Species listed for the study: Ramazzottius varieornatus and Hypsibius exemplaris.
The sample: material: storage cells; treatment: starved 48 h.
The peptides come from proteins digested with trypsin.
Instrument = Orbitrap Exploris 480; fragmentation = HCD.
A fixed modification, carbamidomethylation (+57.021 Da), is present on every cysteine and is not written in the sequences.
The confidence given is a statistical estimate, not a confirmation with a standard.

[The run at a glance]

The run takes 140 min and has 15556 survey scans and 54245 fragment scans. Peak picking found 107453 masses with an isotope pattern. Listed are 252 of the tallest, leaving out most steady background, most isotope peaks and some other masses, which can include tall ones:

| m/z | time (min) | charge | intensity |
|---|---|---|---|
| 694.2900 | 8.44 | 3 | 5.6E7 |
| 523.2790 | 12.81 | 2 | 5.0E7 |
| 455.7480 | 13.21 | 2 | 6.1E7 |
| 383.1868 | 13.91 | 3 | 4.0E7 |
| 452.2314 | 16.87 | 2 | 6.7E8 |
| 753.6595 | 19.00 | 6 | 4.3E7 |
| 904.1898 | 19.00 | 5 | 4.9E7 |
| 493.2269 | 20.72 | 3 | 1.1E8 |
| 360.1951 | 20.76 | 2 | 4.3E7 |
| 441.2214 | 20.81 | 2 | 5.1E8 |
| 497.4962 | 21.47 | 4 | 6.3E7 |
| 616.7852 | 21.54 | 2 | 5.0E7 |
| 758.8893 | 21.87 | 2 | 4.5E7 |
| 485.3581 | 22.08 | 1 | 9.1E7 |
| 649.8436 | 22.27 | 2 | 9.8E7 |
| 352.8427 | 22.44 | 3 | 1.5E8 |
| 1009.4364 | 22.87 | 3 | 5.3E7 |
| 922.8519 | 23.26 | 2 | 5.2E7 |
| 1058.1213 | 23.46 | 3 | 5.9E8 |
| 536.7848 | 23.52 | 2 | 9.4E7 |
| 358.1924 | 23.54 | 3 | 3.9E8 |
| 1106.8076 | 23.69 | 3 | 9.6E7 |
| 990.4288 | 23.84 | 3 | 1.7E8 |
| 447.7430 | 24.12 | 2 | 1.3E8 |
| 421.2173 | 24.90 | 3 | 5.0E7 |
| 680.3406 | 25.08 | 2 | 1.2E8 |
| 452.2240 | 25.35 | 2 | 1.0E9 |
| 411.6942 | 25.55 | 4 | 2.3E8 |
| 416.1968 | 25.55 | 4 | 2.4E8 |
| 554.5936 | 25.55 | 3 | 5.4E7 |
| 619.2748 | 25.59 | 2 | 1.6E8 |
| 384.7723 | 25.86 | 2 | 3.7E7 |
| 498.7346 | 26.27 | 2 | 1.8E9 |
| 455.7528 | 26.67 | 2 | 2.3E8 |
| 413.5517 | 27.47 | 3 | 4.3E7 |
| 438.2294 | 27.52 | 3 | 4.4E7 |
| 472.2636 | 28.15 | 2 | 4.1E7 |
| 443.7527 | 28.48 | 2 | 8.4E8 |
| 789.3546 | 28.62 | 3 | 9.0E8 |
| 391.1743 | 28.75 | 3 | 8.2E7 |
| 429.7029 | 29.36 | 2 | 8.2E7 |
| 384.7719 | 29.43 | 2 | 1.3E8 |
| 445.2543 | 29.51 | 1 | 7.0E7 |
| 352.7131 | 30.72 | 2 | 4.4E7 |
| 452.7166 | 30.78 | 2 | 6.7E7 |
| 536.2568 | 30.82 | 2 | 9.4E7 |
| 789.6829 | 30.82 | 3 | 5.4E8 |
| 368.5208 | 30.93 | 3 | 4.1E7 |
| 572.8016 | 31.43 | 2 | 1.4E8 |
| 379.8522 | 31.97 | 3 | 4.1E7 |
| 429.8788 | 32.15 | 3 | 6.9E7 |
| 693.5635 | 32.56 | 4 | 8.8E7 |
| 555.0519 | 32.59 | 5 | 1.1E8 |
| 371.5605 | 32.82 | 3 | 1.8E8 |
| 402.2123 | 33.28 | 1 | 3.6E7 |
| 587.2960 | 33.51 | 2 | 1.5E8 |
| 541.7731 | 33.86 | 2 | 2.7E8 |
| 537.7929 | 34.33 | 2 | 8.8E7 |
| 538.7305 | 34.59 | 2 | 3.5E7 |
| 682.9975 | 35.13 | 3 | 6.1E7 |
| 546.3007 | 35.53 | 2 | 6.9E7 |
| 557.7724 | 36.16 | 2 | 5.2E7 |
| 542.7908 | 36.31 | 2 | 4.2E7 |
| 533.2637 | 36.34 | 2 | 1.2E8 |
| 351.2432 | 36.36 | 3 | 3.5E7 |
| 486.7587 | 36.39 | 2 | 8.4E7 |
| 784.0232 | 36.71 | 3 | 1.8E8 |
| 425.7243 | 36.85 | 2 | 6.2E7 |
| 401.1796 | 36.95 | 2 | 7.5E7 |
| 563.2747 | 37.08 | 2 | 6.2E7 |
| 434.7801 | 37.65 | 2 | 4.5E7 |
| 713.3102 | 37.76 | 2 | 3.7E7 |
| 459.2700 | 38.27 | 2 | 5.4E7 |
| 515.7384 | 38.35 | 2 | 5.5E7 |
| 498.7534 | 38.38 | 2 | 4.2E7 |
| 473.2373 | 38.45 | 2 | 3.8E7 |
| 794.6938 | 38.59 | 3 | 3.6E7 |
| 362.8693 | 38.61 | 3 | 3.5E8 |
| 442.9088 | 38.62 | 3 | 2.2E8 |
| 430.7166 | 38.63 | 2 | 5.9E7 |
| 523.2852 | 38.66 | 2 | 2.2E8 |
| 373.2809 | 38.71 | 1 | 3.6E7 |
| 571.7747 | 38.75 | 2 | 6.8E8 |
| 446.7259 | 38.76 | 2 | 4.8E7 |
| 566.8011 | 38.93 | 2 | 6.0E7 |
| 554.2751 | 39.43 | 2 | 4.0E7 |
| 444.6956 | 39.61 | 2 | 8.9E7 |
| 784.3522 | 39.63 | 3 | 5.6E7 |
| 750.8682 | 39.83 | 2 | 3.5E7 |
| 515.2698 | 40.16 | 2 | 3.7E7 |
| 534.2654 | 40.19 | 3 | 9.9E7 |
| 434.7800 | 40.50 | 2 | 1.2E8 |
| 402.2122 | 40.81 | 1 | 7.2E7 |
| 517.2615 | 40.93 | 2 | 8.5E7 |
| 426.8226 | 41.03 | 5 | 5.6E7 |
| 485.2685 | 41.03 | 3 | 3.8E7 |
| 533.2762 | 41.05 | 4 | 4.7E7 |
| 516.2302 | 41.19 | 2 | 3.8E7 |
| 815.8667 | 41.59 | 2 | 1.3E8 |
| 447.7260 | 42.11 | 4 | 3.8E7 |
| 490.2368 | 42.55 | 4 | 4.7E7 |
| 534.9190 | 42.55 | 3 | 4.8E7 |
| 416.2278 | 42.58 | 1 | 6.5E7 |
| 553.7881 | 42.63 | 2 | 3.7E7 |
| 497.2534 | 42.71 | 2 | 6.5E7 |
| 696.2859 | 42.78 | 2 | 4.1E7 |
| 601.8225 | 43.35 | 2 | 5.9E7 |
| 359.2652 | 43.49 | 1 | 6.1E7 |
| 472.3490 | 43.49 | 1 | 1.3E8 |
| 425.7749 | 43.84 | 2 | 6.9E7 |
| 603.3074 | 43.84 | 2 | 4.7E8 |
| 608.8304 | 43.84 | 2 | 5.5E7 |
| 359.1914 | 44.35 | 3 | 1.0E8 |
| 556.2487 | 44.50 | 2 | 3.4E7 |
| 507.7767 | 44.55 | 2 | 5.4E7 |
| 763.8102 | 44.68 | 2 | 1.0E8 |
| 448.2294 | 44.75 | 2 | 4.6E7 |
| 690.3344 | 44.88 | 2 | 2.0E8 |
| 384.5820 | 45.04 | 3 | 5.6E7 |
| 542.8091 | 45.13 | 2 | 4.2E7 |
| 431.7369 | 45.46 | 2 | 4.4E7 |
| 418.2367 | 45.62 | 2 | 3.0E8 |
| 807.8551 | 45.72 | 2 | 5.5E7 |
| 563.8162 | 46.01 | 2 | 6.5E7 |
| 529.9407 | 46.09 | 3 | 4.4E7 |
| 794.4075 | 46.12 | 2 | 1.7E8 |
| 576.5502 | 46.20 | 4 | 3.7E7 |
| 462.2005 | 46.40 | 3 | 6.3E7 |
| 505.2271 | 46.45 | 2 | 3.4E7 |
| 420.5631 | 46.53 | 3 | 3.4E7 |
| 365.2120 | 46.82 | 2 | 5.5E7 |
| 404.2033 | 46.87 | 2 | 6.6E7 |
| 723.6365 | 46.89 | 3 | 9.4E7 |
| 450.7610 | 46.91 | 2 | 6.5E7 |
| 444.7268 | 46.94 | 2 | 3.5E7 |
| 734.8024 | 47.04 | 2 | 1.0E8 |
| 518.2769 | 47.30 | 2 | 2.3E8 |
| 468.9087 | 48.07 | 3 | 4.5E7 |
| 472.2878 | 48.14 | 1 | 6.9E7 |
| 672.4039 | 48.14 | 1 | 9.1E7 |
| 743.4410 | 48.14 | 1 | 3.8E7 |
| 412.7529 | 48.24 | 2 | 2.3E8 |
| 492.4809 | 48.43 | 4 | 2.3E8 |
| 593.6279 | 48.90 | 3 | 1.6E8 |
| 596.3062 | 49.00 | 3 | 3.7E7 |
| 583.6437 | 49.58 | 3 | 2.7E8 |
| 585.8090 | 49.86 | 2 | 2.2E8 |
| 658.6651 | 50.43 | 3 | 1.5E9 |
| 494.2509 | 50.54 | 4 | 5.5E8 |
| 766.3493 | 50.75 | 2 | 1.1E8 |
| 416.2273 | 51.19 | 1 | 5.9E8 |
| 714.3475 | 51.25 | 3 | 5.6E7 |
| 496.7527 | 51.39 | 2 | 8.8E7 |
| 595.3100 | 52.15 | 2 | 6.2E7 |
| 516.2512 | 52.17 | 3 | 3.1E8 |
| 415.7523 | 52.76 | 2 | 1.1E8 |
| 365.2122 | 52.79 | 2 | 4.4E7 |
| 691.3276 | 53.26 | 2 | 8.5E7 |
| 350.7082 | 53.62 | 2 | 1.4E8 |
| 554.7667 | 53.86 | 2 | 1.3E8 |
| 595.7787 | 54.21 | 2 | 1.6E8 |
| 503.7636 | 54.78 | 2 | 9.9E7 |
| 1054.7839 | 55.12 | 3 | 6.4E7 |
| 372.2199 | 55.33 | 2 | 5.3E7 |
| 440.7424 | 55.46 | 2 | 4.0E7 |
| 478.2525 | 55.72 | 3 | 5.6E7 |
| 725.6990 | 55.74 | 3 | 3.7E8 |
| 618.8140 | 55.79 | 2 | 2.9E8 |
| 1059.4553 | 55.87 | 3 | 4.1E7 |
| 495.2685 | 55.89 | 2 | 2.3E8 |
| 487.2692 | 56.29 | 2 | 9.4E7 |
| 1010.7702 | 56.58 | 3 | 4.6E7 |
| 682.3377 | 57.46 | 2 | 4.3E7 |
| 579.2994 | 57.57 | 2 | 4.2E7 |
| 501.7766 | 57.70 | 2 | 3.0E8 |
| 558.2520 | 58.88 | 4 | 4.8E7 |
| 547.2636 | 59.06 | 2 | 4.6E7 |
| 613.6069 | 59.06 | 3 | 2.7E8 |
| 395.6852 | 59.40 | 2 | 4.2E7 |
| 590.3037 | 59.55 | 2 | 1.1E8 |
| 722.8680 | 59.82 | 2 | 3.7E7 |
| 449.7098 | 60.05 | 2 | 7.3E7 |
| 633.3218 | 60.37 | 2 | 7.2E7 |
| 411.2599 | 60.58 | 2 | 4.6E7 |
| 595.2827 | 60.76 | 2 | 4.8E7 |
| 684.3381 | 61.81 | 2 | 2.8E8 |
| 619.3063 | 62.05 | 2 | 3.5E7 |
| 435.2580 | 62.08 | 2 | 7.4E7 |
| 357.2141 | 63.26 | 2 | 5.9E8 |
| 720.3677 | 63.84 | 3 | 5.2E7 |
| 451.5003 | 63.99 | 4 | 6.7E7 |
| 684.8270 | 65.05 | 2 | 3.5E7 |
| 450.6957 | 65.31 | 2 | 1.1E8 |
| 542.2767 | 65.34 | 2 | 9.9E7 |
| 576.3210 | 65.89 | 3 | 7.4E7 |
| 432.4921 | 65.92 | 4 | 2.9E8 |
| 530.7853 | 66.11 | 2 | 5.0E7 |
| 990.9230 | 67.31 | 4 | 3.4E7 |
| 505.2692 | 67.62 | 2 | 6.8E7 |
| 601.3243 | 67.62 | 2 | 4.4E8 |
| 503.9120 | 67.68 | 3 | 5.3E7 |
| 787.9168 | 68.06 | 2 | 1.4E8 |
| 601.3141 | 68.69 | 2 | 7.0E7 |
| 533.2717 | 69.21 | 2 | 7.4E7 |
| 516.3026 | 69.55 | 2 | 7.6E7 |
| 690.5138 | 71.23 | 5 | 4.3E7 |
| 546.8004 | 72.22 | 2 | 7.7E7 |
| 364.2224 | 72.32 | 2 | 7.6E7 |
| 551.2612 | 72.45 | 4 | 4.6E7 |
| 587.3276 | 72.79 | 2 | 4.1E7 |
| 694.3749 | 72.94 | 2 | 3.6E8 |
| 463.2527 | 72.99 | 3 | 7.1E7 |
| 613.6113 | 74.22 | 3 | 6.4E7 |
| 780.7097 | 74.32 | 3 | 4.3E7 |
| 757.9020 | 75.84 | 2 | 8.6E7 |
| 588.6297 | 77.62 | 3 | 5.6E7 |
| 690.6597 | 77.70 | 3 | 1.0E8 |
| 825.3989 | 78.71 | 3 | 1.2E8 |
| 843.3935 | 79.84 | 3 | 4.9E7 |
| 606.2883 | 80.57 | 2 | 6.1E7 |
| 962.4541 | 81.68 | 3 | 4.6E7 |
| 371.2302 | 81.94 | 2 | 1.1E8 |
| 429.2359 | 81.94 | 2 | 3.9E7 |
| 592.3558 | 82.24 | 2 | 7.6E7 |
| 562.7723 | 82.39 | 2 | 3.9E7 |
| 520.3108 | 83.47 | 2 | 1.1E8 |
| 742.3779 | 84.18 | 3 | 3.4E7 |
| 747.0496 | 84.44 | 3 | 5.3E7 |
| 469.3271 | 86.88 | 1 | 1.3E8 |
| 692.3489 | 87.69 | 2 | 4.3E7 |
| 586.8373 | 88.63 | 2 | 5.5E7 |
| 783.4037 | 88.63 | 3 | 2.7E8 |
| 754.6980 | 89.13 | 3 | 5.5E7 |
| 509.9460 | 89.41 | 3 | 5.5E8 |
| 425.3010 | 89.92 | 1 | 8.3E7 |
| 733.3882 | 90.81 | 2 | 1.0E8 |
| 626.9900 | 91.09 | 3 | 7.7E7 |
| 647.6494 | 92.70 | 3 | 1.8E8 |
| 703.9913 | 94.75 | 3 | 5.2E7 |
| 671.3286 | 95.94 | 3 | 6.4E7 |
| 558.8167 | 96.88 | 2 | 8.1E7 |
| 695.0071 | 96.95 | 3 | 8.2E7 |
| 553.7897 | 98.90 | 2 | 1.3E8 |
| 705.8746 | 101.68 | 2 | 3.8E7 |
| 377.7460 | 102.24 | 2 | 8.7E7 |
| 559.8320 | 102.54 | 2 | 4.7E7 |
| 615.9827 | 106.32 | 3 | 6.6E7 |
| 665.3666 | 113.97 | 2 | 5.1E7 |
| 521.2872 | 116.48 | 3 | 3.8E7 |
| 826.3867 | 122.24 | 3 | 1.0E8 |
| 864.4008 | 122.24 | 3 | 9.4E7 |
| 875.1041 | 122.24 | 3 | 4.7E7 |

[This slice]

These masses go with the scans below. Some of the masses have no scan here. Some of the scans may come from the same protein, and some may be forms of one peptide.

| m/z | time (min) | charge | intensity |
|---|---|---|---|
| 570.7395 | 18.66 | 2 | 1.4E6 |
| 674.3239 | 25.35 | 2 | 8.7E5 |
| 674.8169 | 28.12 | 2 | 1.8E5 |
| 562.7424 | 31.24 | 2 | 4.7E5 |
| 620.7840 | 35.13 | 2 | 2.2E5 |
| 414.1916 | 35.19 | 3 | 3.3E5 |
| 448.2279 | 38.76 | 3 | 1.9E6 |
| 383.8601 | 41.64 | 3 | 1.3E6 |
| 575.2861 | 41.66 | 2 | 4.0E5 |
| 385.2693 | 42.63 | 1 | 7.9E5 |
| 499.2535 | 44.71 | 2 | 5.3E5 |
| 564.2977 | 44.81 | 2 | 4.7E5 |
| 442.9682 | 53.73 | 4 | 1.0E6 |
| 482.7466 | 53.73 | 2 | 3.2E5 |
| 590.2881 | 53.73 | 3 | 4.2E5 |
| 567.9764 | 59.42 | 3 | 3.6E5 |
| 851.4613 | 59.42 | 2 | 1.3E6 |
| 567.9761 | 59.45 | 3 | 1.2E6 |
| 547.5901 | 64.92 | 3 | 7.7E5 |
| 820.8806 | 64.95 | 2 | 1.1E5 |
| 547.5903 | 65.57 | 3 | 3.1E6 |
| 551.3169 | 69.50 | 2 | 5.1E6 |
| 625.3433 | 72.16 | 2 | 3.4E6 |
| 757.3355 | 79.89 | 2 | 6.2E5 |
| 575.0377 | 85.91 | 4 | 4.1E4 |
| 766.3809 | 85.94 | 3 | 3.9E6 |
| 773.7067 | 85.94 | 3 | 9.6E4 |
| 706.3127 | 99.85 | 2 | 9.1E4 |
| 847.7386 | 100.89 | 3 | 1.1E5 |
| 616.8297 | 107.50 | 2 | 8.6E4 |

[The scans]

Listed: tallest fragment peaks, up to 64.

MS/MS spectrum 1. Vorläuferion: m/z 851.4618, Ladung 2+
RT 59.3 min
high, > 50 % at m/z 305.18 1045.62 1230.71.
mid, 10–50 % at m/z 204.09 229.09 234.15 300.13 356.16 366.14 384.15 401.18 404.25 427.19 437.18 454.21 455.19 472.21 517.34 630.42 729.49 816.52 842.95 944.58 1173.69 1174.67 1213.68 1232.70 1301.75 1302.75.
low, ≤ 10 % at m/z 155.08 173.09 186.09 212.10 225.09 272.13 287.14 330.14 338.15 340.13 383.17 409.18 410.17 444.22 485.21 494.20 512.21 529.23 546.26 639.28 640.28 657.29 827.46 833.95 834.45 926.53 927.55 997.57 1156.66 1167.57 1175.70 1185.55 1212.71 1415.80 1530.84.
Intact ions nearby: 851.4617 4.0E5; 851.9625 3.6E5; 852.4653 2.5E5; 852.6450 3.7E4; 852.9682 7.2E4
Top candidate: ATGGNAGQTQSVLLVASK
Match confidence: 99%
From: Uncharacterized protein (RvY_07849, A0A1D1V3N4)
Annotated peaks:
155.08	b2-H2O
173.09	b2
186.09	NA internal
212.10	b3-H2O
229.09	GGN internal
234.15	y2
287.14	b4
300.13	GGNA internal
305.18	y3
330.14	TGGN internal
383.17	b5-H2O
384.15	b5-NH3
401.18	b5
404.25	y4
444.22	a6
454.21	b6-H2O
455.19	b6-NH3
472.21	b6
512.21	b7-NH3
517.34	y5
630.42	y6
639.28	b8-H2O
640.28	b8-NH3
657.29	b8
729.49	y7
816.52	y8
842.95	parent-NH3²⁺
927.55	y9-NH3
944.58	y9
1045.62	y10
1156.66	y11-NH3
1167.57	b13-H2O
1173.69	y11
1212.71	y12-H2O
1213.68	y12-NH3
1230.71	y12
1301.75	y13
1302.75	y13 13C

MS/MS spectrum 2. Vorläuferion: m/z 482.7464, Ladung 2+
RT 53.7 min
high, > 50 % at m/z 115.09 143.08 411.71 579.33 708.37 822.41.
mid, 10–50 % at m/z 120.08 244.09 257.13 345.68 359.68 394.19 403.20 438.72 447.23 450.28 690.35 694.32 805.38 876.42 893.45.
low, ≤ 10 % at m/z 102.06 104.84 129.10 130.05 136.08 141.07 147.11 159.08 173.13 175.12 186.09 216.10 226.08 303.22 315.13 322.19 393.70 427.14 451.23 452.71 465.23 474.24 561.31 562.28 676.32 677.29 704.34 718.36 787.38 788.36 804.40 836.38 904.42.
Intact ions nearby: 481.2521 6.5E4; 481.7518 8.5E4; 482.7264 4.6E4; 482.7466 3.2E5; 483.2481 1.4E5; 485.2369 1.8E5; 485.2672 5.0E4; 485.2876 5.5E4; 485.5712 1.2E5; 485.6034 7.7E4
Top candidate: AANEEFRK
Match confidence: 99%
From: Uncharacterized protein (RvY_07849, A0A1D1V3N4)
Annotated peaks:
102.06	immonium E
115.09	a2
120.08	immonium F
129.10	y1-H2O
143.08	b2
147.11	y1
186.09	AN internal
216.10	NE-CO internal
226.08	NE-H2O internal
244.09	NE internal
257.13	b3
303.22	y2
315.13	ANE internal
345.68	y5-H2O²⁺
403.20	y6-NH3²⁺
411.71	y6²⁺
438.72	y7-NH3²⁺
447.23	y7²⁺
450.28	y3
474.24	parent-NH3²⁺
561.31	y4-H2O
579.33	y4
690.35	y5-H2O
708.37	y5
804.40	y6-H2O
805.38	y6-NH3
822.41	y6
876.42	y7-NH3
893.45	y7

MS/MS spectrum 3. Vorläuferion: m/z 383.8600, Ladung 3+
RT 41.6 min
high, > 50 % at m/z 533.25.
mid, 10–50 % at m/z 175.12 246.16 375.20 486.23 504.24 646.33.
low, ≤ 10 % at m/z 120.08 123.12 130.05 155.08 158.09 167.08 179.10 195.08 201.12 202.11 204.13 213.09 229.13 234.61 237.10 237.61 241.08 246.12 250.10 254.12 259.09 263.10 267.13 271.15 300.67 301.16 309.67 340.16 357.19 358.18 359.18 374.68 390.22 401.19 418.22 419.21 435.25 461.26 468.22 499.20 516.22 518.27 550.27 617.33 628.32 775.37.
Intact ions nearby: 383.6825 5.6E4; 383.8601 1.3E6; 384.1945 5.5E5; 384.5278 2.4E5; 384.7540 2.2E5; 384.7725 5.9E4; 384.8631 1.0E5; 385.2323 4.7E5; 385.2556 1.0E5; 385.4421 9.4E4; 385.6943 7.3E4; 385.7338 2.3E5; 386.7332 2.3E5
Top candidate: NRFDIEEAR
Match confidence: 99%
From: Uncharacterized protein (RvY_07849, A0A1D1V3N4)
Annotated peaks:
120.08	immonium F
158.09	y1-NH3
175.12	y1
179.10	y3-H2O²⁺
229.13	y2-NH3
241.08	EE-H2O internal
246.16	y2
254.12	b2-NH3
259.09	EE internal
263.10	FD internal
267.13	b4²⁺
271.15	b2
357.19	y3-H2O
375.20	y3
390.22	a3
401.19	b3-NH3
418.22	b3
486.23	y4-H2O
504.24	y4
516.22	b4-NH3
518.27	y8²⁺
533.25	b4
617.33	y5
628.32	b5-H2O
646.33	b5
775.37	b6

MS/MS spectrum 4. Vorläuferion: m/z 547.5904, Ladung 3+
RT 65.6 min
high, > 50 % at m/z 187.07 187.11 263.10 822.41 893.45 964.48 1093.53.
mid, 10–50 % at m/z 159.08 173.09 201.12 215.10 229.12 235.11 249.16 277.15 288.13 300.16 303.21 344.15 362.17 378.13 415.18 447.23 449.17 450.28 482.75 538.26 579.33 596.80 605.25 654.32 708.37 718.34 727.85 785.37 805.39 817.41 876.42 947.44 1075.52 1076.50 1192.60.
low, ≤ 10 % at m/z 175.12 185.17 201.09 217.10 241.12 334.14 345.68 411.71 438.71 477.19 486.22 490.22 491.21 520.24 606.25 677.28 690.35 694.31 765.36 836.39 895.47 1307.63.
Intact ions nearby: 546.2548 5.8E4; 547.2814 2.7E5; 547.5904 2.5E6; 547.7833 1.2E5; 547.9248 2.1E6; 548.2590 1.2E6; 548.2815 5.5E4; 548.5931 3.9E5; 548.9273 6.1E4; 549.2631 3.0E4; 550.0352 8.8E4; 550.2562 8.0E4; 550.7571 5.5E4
Against scan 2, this peptide measures about 676.27 Da heavier. Recurring here: that scan's y2, y3, y4, y5, y6, y6²⁺, y7 and y7²⁺.
Top candidate: ADFDVEAANEEFRK
Match confidence: 99%
From: Uncharacterized protein (RvY_07849, A0A1D1V3N4)
Annotated peaks:
159.08	a2
173.09	EA-CO internal
187.07	b2
187.11	DV-CO internal
201.09	EA internal
201.12	VE-CO internal
215.10	DV internal
229.12	VE internal
235.11	DF-CO internal
263.10	DF internal
300.16	VEA internal
303.21	y2
334.14	b3
344.15	DVE internal
345.68	y5-H2O²⁺
362.17	FDV internal
378.13	DFD internal
411.71	y6²⁺
415.18	DVEA internal
438.71	y7-NH3²⁺
447.23	y7²⁺
449.17	b4
450.28	y3
482.75	y8²⁺
491.21	FDVE internal
538.26	y9-H2O²⁺
579.33	y4
596.80	y10²⁺
654.32	y11²⁺
677.28	b6
690.35	y5-H2O
708.37	y5
727.85	y12²⁺
785.37	y13²⁺
805.39	y6-NH3
822.41	y6
876.42	y7-NH3
893.45	y7
964.48	y8
1075.52	y9-H2O
1076.50	y9-NH3
1093.53	y9
1192.60	y10
1307.63	y11

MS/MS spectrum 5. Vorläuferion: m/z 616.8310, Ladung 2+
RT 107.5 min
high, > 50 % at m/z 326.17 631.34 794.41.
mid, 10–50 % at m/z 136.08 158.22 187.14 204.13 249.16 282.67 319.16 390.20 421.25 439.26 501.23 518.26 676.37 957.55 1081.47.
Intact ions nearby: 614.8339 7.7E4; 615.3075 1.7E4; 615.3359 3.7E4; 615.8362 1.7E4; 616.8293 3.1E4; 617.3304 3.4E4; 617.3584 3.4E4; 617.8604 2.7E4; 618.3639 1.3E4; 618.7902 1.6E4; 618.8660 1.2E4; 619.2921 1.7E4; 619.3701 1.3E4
Top candidate: [Gln->pyro-Glu]-QITLYLQADGK
Match confidence: 99%
From: Uncharacterized protein (RvY_07849, A0A1D1V3N4)
Annotated peaks:
136.08	immonium Y
204.13	y2
319.16	y3
326.17	b3
390.20	y4
421.25	b4-H2O
439.26	b4
501.23	y5-NH3
518.26	y5
631.34	y6
794.41	y7

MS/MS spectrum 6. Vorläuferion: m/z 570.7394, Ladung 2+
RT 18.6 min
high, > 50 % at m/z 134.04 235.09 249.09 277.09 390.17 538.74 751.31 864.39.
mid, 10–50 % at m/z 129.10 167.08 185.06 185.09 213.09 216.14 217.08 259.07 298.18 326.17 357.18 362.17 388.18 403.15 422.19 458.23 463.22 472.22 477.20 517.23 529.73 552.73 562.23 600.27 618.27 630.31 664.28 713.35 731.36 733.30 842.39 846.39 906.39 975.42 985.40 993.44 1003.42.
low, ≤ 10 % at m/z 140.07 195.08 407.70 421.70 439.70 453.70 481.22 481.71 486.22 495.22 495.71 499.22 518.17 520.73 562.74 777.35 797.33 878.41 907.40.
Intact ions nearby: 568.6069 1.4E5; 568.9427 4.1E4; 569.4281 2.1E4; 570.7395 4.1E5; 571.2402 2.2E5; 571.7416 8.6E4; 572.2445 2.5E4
Top candidate: M[Oxidation]EISKGDETD
Match confidence: 99%
From: Uncharacterized protein (RvY_07849, A0A1D1V3N4)
Annotated peaks:
134.04	y1
213.09	b2-CH4SO
216.14	SK internal
217.08	y2-H2O
235.09	y2
249.09	a2
259.07	b2-H2O
277.09	b2
326.17	b3-CH4SO
362.17	a3
388.18	SKGD internal
390.17	b3
403.15	GDET internal
453.70	b8²⁺
477.20	b4
495.22	b9-H2O²⁺
495.71	b9-NH3²⁺
518.17	y5-H2O
538.74	parent-CH4SO²⁺
562.23	parent-NH3²⁺
664.28	y6
713.35	b7-CH4SO
733.30	y7-H2O
751.31	y7
777.35	b7
842.39	b8-CH4SO
846.39	y8-H2O
864.39	y8
906.39	b8
975.42	y9-H2O
993.44	y9

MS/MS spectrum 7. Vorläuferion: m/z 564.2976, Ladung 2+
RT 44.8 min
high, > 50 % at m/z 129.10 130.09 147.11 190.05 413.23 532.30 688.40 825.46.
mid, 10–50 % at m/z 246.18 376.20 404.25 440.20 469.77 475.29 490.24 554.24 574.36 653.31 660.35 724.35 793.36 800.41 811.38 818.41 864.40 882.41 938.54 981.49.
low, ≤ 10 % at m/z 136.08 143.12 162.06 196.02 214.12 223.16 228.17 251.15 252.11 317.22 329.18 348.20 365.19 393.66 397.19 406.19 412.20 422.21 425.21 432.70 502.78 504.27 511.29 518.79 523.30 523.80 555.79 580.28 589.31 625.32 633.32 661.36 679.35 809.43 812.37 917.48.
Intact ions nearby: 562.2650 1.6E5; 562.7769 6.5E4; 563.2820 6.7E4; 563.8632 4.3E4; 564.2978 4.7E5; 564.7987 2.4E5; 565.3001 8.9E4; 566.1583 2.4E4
Top candidate: [Acetyl]-M[Oxidation]IHNVASAVK
Match confidence: 99%
From: Ig-like domain-containing protein (RvY_07179-1, A0A1D1V1G1)
Annotated peaks:
129.10	y1-H2O
130.09	y1-NH3
147.11	y1
162.06	a1
190.05	b1
214.12	NV internal
223.16	IH-CO internal
228.17	y2-H2O
246.18	y2
251.15	IH internal
252.11	HN internal
317.22	y3
329.18	VASA internal
365.19	IHN internal
376.20	b3-CH4SO
397.19	b7-H2O²⁺
404.25	y4
406.19	b7²⁺
412.20	a3
413.23	y8²⁺
422.21	HNVA internal
432.70	b8-H2O²⁺
440.20	b3
469.77	y9²⁺
475.29	y5
490.24	b4-CH4SO
532.30	parent-CH4SO²⁺
554.24	b4
555.79	parent-NH3²⁺
574.36	y6
589.31	b5-CH4SO
625.32	a5
653.31	b5
660.35	b6-CH4SO
688.40	y7
724.35	b6
793.36	b7-H2O
811.38	b7
818.41	b8-CH4SO
825.46	y8
864.40	b8-H2O
882.41	b8
938.54	y9
981.49	b9

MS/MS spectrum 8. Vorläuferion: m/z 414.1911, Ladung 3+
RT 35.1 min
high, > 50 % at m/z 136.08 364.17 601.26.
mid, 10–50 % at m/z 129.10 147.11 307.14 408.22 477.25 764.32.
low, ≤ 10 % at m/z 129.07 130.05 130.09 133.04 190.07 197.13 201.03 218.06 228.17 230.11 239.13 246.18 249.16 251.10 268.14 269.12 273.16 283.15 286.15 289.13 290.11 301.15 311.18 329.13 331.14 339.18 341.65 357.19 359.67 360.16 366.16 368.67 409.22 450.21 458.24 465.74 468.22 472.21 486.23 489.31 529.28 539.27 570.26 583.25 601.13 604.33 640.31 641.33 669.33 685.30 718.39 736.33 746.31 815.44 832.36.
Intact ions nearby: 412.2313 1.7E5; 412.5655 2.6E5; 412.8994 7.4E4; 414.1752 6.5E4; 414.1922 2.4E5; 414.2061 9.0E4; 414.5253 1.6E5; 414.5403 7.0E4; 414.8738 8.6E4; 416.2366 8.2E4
Top candidate: ERAEDYIGCK
Match confidence: 99%
From: Uncharacterized protein (RvY_07849, A0A1D1V3N4)
Annotated peaks:
129.10	y1-H2O
130.09	y1-NH3
133.04	immonium C(cam)
136.08	immonium Y
147.11	y1
190.07	GC-CO internal
218.06	GC internal
239.13	y4²⁺
268.14	b2-H2O
269.12	b2-NH3
286.15	b2
289.13	y2-H2O
290.11	y2-NH3
307.14	y2
331.14	IGC internal
339.18	b3-H2O
357.19	b3
364.17	y3
468.22	b4-H2O
472.21	RAED internal
477.25	y4
486.23	b4
583.25	b5-H2O
601.26	b5
640.31	y5
746.31	b6-H2O
764.32	b6

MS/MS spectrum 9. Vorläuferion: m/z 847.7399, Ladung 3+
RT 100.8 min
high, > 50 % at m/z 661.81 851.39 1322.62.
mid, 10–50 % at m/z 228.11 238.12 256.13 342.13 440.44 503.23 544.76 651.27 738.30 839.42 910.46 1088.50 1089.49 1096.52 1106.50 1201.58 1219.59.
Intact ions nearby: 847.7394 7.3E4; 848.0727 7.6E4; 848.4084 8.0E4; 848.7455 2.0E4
Top candidate: DAGHLDELPGTLPEDAASSEEFLK
Match confidence: 90%
From: Multifunctional methyltransferase subunit TRM112-like protein (RvY_05080-1, A0A1D1UZK6)
Annotated peaks:
238.12	PGT-H2O internal
256.13	PGT internal
342.13	PED internal
503.23	b10²⁺
544.76	b11-H2O²⁺
661.81	y12²⁺
738.30	b7
839.42	y7
851.39	b8
910.46	y8
1088.50	b11-H2O
1096.52	y10
1106.50	b11
1201.58	b12-H2O
1219.59	b12
1322.62	y12

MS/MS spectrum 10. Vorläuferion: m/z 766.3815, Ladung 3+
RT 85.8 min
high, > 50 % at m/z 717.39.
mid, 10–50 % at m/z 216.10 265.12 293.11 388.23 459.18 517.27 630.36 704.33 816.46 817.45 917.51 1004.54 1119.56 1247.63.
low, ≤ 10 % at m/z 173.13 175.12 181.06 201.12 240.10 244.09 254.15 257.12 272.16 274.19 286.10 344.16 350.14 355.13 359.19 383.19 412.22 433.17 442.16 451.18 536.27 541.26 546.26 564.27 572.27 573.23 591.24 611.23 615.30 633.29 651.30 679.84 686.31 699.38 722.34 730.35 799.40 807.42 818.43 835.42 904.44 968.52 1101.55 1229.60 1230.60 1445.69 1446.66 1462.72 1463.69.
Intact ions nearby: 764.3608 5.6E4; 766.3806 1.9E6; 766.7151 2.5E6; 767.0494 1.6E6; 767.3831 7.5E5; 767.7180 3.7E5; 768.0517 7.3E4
Top candidate: YEGTLSAISQQDSTVSLENVR
Match confidence: 99%
From: Uncharacterized protein (RvY_07849, A0A1D1V3N4)
Annotated peaks:
173.13	LS-CO internal
175.12	y1
201.12	LS internal
216.10	SQ internal
244.09	QD internal
254.15	GTL-H2O internal
257.12	QQ internal
265.12	a2
272.16	GTL internal
274.19	y2
293.11	b2
344.16	SQQ internal
350.14	b3
359.19	GTLS internal
388.23	y3
433.17	b4-H2O
459.18	SQQD internal
517.27	y4
536.27	a5
546.26	b5-H2O
564.27	b5
630.36	y5
633.29	b6-H2O
651.30	b6
699.38	y6-H2O
704.33	b7-H2O
717.39	y6
722.34	b7
816.46	y7
835.42	b8
904.44	b9-H2O
917.51	y8
1004.54	y9
1101.55	y10-H2O
1119.56	y10
1229.60	y11-H2O
1230.60	y11-NH3
1247.63	y11
1445.69	y13-NH3
1462.72	y13

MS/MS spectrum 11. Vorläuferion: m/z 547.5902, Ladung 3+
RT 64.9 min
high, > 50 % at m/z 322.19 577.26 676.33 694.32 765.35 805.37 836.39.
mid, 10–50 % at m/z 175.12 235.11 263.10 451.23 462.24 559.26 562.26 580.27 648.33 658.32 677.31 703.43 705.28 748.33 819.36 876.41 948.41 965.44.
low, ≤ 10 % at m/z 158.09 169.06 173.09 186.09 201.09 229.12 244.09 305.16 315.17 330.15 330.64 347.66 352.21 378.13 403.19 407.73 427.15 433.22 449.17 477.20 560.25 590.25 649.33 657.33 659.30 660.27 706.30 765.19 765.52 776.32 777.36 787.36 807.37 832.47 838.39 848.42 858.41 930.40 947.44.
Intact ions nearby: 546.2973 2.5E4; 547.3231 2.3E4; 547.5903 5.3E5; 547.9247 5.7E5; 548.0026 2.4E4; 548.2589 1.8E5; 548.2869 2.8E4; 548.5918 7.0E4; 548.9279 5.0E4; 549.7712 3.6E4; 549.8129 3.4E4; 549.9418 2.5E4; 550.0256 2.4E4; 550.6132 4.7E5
Top candidate: KADFDVEAANEEFR
Match confidence: 99%
From: Uncharacterized protein (RvY_07849, A0A1D1V3N4)
Annotated peaks:
158.09	y1-NH3
173.09	EA-CO internal
175.12	y1
186.09	AN internal
201.09	EA internal
229.12	VE internal
235.11	DF-CO internal
244.09	NE internal
263.10	DF internal
305.16	y2-NH3
315.17	b3
322.19	y2
330.15	b6-NH3²⁺
347.66	y5²⁺
378.13	DFD internal
403.19	b7²⁺
433.22	y3-H2O
449.17	ADFD internal
451.23	y3
462.24	b4
477.20	DFDV internal
562.26	y4-H2O
577.26	b5
580.27	y4
648.33	a6
658.32	b6-H2O
676.33	b6
694.32	y5
748.33	y6-NH3
765.35	y6
787.36	b7-H2O
805.37	b7
819.36	y7-NH3
836.39	y7
848.42	a8
876.41	b8
948.41	y8-NH3
965.44	y8

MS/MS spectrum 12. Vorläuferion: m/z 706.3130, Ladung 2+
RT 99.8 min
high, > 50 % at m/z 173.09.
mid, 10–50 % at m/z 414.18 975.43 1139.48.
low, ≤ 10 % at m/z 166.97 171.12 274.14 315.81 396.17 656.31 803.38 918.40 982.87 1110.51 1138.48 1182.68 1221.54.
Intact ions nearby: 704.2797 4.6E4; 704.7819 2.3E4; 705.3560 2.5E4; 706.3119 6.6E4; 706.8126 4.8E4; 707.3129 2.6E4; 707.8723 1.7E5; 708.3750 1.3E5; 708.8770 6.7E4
Top candidate: EFHLEFDGYTPG
Match confidence: 99%
From: Protein-glucosylgalactosylhydroxylysine glucosidase (RvY_15994-1, A0A1D1VZW8)
Annotated peaks:
173.09	y2
274.14	y3
396.17	b3-H2O
414.18	b3
656.31	b5
803.38	b6
918.40	b7
975.43	b8
1138.48	b9
1221.54	b10-H2O

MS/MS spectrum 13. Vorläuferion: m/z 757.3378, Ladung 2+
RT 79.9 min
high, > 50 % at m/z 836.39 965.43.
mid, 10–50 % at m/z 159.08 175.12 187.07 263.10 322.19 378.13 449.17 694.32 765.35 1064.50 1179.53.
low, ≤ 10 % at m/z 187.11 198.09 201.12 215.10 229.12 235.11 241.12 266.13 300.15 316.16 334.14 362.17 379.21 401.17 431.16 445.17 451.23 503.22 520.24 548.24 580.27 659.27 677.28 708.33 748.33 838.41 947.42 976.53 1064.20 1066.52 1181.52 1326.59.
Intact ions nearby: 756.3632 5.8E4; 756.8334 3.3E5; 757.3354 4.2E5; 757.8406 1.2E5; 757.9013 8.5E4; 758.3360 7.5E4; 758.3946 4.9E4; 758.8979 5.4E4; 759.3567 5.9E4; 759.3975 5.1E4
Top candidate: ADFDVEAANEEFR with an M+1 precursor
Match confidence: 99%
From: Uncharacterized protein (RvY_07849, A0A1D1V3N4)
Annotated peaks:
159.08	a2
175.12	y1
187.07	b2
187.11	DV-CO internal
201.12	VE-CO internal
215.10	DV internal
229.12	VE internal
235.11	DF-CO internal
263.10	DF internal
300.15	VEA internal
322.19	y2
334.14	b3
362.17	FDV internal
378.13	DFD internal
431.16	b4-H2O
449.17	b4
451.23	y3
520.24	a5
548.24	b5
580.27	y4
659.27	b6-H2O
677.28	b6
694.32	y5
765.35	y6
836.39	y7
947.42	y8-H2O
965.43	y8
1064.50	y9
1179.53	y10
1326.59	y11

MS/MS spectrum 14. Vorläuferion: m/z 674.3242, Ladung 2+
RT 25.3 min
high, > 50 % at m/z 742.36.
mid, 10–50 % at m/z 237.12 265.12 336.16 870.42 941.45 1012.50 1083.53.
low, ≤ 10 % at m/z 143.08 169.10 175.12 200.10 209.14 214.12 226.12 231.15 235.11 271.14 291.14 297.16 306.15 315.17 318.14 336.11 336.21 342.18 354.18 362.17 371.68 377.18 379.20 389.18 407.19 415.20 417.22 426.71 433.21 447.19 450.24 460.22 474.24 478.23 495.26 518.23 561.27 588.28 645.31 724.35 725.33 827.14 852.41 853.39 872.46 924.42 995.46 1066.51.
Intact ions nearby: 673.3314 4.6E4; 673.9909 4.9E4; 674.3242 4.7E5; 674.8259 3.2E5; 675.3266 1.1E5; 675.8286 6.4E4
Top candidate: TYAAAQPGNGGGAGR
Match confidence: 99%
From: Uncharacterized protein (RvY_07849, A0A1D1V3N4)
Annotated peaks:
143.08	AA internal
175.12	y1
200.10	AQ internal
214.12	AAA internal
226.12	QP internal
235.11	YA internal
237.12	a2
265.12	b2
271.14	AAQ internal
297.16	AQP internal
306.15	YAA internal
318.14	b3-H2O
336.16	b3
342.18	AAAQ internal
354.18	AQPG internal
371.68	y9²⁺
377.18	YAAA internal
379.20	a4
389.18	b4-H2O
407.19	b4
417.22	y5
450.24	a5
460.22	b5-H2O
474.24	y6
478.23	b5
588.28	y7
645.31	y8
725.33	y9-NH3
742.36	y9
853.39	y10-NH3
870.42	y10
924.42	y11-NH3
941.45	y11
995.46	y12-NH3
1012.50	y12
1066.51	y13-NH3
1083.53	y13

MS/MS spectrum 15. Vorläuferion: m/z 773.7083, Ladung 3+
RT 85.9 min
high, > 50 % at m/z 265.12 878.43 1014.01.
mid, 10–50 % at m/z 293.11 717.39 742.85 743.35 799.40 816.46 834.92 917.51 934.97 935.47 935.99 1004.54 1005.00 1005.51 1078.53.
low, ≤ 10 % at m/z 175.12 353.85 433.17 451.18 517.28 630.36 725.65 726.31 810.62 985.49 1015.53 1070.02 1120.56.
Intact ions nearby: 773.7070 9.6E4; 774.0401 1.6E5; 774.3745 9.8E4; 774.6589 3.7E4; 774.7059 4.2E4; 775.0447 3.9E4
Relative to scan 10, this peptide measures about 21.98 Da heavier. Shared peaks include that scan's b2, y1, y4, y5, y6, y7, y8 and y9.
Top candidate: YEGTLSAISQQDSTVSLENVR and a sodium ion in place of a proton (+21.982 Da), position not fixed by the fragments
Match confidence: 90%
From: Uncharacterized protein (RvY_07849, A0A1D1V3N4)
Annotated peaks:
175.12	y1
265.12	a2
293.11	b2
433.17	b4-H2O
451.18	b4
517.28	y4
630.36	y5
717.39	y6
742.85	y13²⁺
743.35	y13²⁺ 13C
799.40	y14²⁺
816.46	y7
834.92	y15²⁺
878.43	y16²⁺
917.51	y8
934.97	y17²⁺
935.47	y17²⁺ 13C
985.49	y18²⁺
1004.54	y9
1005.00	y19-H2O²⁺
1005.51	y19-H2O²⁺ 13C
1014.01	y19²⁺
1070.02	y20-NH3²⁺
1078.53	y20²⁺

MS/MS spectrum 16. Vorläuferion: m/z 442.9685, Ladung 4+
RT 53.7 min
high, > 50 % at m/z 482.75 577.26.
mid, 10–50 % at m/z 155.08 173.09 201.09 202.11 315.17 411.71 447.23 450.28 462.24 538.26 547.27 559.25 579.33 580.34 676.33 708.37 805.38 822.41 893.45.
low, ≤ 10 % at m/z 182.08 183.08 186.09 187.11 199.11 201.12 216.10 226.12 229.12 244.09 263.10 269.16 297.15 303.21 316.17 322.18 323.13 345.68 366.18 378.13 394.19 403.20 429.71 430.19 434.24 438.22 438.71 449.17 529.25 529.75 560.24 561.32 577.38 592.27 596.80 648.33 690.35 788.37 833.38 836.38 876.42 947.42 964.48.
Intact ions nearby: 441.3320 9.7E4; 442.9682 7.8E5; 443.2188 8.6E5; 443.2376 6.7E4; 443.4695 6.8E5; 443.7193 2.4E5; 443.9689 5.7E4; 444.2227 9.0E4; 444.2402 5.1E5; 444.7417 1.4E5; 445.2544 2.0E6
Relative to scan 4, the neutral mass is about 128.10 Da heavier. Recurring here: scan 4's y5, y6, y6²⁺, y7, y7²⁺, y8, y8²⁺ and y10²⁺. Moved by the same mass: scan 4's b2 to 315.17 (b3 here), b3 to 462.24 (b4 here), b4 to 577.26 (b5 here), b6 to 805.38 (b7 here).
Top candidate: KADFDVEAANEEFRK
Match confidence: 99%
From: Uncharacterized protein (RvY_07849, A0A1D1V3N4)
Annotated peaks:
173.09	EA-CO internal
183.08	EA-H2O internal
186.09	AN internal
201.09	EA internal
201.12	VE-CO internal
216.10	NE-CO internal
229.12	VE internal
244.09	NE internal
263.10	DF internal
297.15	b3-H2O
303.21	y2
315.17	b3
345.68	y5-H2O²⁺
394.19	b7-H2O²⁺
403.20	b7²⁺
411.71	y6²⁺
430.19	b8-NH3²⁺
434.24	a4
438.22	y7-H2O²⁺
438.71	b8²⁺
447.23	y7²⁺
449.17	ADFD internal
450.28	y3
462.24	b4
482.75	y8²⁺
538.26	y9-H2O²⁺
547.27	y9²⁺
559.25	b5-H2O
560.24	b5-NH3
561.32	y4-H2O
577.26	b5
579.33	y4
596.80	y10²⁺
648.33	a6
676.33	b6
690.35	y5-H2O
708.37	y5
805.38	b7
822.41	y6
876.42	b8
893.45	y7
964.48	y8

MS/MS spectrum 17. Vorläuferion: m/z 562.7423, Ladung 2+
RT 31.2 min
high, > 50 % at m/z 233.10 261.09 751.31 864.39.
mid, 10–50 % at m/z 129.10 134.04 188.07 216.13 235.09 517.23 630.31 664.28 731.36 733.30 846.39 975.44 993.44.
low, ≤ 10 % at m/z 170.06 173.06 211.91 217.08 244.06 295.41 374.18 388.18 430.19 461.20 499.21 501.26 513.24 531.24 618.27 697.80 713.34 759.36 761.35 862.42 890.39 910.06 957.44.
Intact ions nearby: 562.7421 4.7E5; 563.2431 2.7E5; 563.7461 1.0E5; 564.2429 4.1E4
Compared with scan 6, the neutral mass is about 15.99 Da lighter. The peaks in common include that scan's y1, y2, y6, y7, y8 and y9. Shifted by that mass: that scan's b2 to 261.09, b3 to 374.18, b7 to 761.35, b8 to 890.39.
Top candidate: MEISKGDETD
Match confidence: 99%
From: Uncharacterized protein (RvY_07849, A0A1D1V3N4)
Annotated peaks:
134.04	y1
173.06	GD internal
216.13	SK internal
217.08	y2-H2O
233.10	a2
235.09	y2
261.09	b2
374.18	b3
388.18	SKGD internal
430.19	KGDE internal
664.28	y6
733.30	y7-H2O
751.31	y7
761.35	b7
846.39	y8-H2O
864.39	y8
890.39	b8
993.44	y9

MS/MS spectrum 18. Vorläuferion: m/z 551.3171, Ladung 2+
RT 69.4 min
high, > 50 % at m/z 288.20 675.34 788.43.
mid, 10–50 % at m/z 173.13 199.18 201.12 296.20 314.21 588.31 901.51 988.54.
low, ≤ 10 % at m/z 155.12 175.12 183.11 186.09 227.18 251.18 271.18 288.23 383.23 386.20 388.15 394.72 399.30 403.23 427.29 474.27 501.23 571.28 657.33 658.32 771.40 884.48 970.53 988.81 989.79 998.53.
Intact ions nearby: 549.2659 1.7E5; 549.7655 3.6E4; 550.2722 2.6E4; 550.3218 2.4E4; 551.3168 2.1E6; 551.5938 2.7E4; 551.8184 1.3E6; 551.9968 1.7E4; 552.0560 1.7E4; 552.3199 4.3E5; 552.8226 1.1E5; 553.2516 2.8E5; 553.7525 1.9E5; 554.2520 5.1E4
Top candidate: ISLISNADIR
Match confidence: 99%
From: Uncharacterized protein (RvY_07849, A0A1D1V3N4)
Annotated peaks:
173.13	a2
175.12	y1
183.11	b2-H2O
186.09	NA internal
199.18	LI-CO internal
201.12	b2
227.18	LI internal
271.18	y2-NH3
288.20	y2
296.20	b3-H2O
314.21	b3
386.20	y3-NH3
388.15	SNAD internal
394.72	y7²⁺
399.30	a4
403.23	y3
427.29	b4
474.27	y4
571.28	y5-NH3
588.31	y5
657.33	y6-H2O
658.32	y6-NH3
675.34	y6
771.40	y7-NH3
788.43	y7
884.48	y8-NH3
901.51	y8
970.53	y9-H2O
988.54	y9

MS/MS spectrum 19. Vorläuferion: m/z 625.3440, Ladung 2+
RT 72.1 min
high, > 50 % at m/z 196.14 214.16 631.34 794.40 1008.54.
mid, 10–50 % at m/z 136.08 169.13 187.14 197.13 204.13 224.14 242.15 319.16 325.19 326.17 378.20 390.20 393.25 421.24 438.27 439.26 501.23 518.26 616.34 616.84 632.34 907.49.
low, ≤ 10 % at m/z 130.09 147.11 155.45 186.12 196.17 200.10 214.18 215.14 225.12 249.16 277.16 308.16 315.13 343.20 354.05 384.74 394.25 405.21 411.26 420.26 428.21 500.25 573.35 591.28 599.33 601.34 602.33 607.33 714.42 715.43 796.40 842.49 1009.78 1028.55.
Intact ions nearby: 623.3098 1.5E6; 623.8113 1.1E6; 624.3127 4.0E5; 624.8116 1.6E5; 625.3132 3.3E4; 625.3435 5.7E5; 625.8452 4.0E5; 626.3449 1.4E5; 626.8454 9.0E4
Relative to scan 5, the neutral mass is about 17.03 Da heavier. The peaks in common include scan 5's y2, y3, y4, y5, y6 and y7. Shifted by that mass: scan 5's b3 to 343.20.
Top candidate: QITLYLQADGK
Match confidence: 99%
From: Uncharacterized protein (RvY_07849, A0A1D1V3N4)
Annotated peaks:
130.09	y1-NH3
136.08	immonium Y
147.11	y1
186.12	y2-H2O
187.14	IT-CO internal
197.13	IT-H2O internal
200.10	QA internal
204.13	y2
214.16	a2
215.14	IT internal
224.14	b2-H2O
225.12	b2-NH3
242.15	b2
249.16	LY-CO internal
277.16	LY internal
315.13	QAD internal
319.16	y3
325.19	b3-H2O
326.17	b3-NH3
343.20	b3
378.20	TLY internal
390.20	y4
405.21	YLQ internal
428.21	LQAD internal
438.27	b4-H2O
439.26	b4-NH3
500.25	y5-H2O
501.23	y5-NH3
518.26	y5
601.34	b5-H2O
602.33	b5-NH3
616.34	parent-H2O²⁺
616.84	parent-H2O²⁺ 13C
631.34	y6
714.42	b6-H2O
794.40	y7
842.49	b7-H2O
907.49	y8
1008.54	y9
1028.55	b9-H2O

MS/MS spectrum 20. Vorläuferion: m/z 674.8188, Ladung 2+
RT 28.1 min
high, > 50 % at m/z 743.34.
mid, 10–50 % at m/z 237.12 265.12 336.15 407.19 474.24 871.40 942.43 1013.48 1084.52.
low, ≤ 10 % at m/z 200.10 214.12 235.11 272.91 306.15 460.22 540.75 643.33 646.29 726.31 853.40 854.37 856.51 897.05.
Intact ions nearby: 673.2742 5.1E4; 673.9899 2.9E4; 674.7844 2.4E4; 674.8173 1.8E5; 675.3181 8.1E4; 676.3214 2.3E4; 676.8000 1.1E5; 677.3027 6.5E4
Relative to scan 14, the neutral mass is about 0.99 Da heavier. The peaks in common include that scan's b2, b3, b4 and y6. Moved by the same mass: scan 14's y8 to 646.29, y9 to 743.34, y10 to 871.40, y11 to 942.43, y12 to 1013.48.
Top candidate: TYAAAQPGN[Deamidated]GGGAGR
Match confidence: 98%
From: Uncharacterized protein (RvY_07849, A0A1D1V3N4)
Annotated peaks:
200.10	AQ internal
214.12	AAA internal
235.11	YA internal
237.12	a2
265.12	b2
306.15	YAA internal
336.15	b3
407.19	b4
460.22	b5-H2O
474.24	y6
646.29	y8
726.31	y9-NH3
743.34	y9
854.37	y10-NH3
871.40	y10
942.43	y11
1013.48	y12
1084.52	y13

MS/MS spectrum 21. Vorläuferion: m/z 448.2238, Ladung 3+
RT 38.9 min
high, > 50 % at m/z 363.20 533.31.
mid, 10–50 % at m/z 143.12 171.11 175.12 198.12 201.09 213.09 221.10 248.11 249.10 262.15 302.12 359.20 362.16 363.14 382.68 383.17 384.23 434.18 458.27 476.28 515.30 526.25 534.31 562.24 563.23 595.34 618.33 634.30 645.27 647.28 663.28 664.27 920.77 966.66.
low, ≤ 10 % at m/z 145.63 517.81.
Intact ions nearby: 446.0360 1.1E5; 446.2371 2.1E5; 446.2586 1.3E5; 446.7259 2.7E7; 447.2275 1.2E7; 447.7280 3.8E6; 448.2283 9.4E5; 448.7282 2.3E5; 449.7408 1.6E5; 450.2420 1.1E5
Top candidate: QHNAET[Dehydrated]FGITSR
Match confidence: 55%
Not ruled out: QHNAE[Dehydrated]TFGITSR 30%
The doubt is over which residue is modified.
From: Uncharacterized protein (RvY_07849, A0A1D1V3N4)
Annotated peaks (first sequence):
143.12	GI-CO internal
171.11	GI internal
175.12	y1
201.09	AE internal
248.11	b2-H2O
249.10	b2-NH3
262.15	y2
362.16	b3-H2O
363.14	b3-NH3
363.20	y3
434.18	b8²⁺
458.27	y4-H2O
476.28	y4
515.30	y5-H2O
533.31	y5
562.24	b5-H2O
563.23	b5-NH3
645.27	b6-H2O
663.28	b6

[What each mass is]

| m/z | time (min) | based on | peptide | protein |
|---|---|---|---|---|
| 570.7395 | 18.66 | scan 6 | M[Oxidation]EISKGDETD | Uncharacterized protein (A0A1D1V3N4) |
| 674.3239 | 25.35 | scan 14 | TYAAAQPGNGGGAGR | Uncharacterized protein (A0A1D1V3N4) |
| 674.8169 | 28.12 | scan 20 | TYAAAQPGN[Deamidated]GGGAGR | Uncharacterized protein (A0A1D1V3N4) |
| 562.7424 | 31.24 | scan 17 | MEISKGDETD | Uncharacterized protein (A0A1D1V3N4) |
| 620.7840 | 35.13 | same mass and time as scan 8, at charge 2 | ERAEDYIGCK | Uncharacterized protein (A0A1D1V3N4) |
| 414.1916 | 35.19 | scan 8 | ERAEDYIGCK | Uncharacterized protein (A0A1D1V3N4) |
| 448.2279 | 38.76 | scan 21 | QHNAET[Dehydrated]FGITSR (site uncertain) | Uncharacterized protein (A0A1D1V3N4) |
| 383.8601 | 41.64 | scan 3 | NRFDIEEAR | Uncharacterized protein (A0A1D1V3N4) |
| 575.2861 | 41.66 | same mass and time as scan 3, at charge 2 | NRFDIEEAR | Uncharacterized protein (A0A1D1V3N4) |
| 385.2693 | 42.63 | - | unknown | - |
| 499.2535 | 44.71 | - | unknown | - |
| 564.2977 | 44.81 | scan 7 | [Acetyl]-M[Oxidation]IHNVASAVK | Ig-like domain-containing protein (A0A1D1V1G1) |
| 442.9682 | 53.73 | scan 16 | KADFDVEAANEEFRK | Uncharacterized protein (A0A1D1V3N4) |
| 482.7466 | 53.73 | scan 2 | AANEEFRK | Uncharacterized protein (A0A1D1V3N4) |
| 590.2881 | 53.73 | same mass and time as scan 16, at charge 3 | KADFDVEAANEEFRK | Uncharacterized protein (A0A1D1V3N4) |
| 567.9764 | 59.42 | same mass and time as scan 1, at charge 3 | ATGGNAGQTQSVLLVASK | Uncharacterized protein (A0A1D1V3N4) |
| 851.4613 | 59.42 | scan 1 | ATGGNAGQTQSVLLVASK | Uncharacterized protein (A0A1D1V3N4) |
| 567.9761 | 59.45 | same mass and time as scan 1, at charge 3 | ATGGNAGQTQSVLLVASK | Uncharacterized protein (A0A1D1V3N4) |
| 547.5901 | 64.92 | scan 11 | KADFDVEAANEEFR | Uncharacterized protein (A0A1D1V3N4) |
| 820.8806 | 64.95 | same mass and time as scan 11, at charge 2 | KADFDVEAANEEFR | Uncharacterized protein (A0A1D1V3N4) |
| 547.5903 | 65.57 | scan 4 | ADFDVEAANEEFRK | Uncharacterized protein (A0A1D1V3N4) |
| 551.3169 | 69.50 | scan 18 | ISLISNADIR | Uncharacterized protein (A0A1D1V3N4) |
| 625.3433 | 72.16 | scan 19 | QITLYLQADGK | Uncharacterized protein (A0A1D1V3N4) |
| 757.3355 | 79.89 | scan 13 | ADFDVEAANEEFR with an M+1 precursor | Uncharacterized protein (A0A1D1V3N4) |
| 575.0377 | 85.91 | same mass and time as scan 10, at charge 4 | YEGTLSAISQQDSTVSLENVR | Uncharacterized protein (A0A1D1V3N4) |
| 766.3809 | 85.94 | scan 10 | YEGTLSAISQQDSTVSLENVR | Uncharacterized protein (A0A1D1V3N4) |
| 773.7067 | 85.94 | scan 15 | YEGTLSAISQQDSTVSLENVR + a sodium ion in place of a proton (+21.982 Da) (site open) | Uncharacterized protein (A0A1D1V3N4) |
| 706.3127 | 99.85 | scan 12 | EFHLEFDGYTPG | Protein-glucosylgalactosylhydroxylysine glucosidase (A0A1D1VZW8) |
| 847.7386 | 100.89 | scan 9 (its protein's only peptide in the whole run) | DAGHLDELPGTLPEDAASSEEFLK | Multifunctional methyltransferase subunit TRM112-like protein (A0A1D1UZK6) (rests on one peptide) |
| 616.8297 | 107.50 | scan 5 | [Gln->pyro-Glu]-QITLYLQADGK | Uncharacterized protein (A0A1D1V3N4) |

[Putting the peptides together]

- Scans 1, 2, 3, 4, 5, 6, 8, 10, 11, 13, 14, 15, 16, 17, 18, 19, 20 and 21: 14 peptides of Uncharacterized protein (RvY_07849, A0A1D1V3N4). These scans cover residues 8-48, 206-239, 306-317, 424-449 and 481-498 of its 501 residues.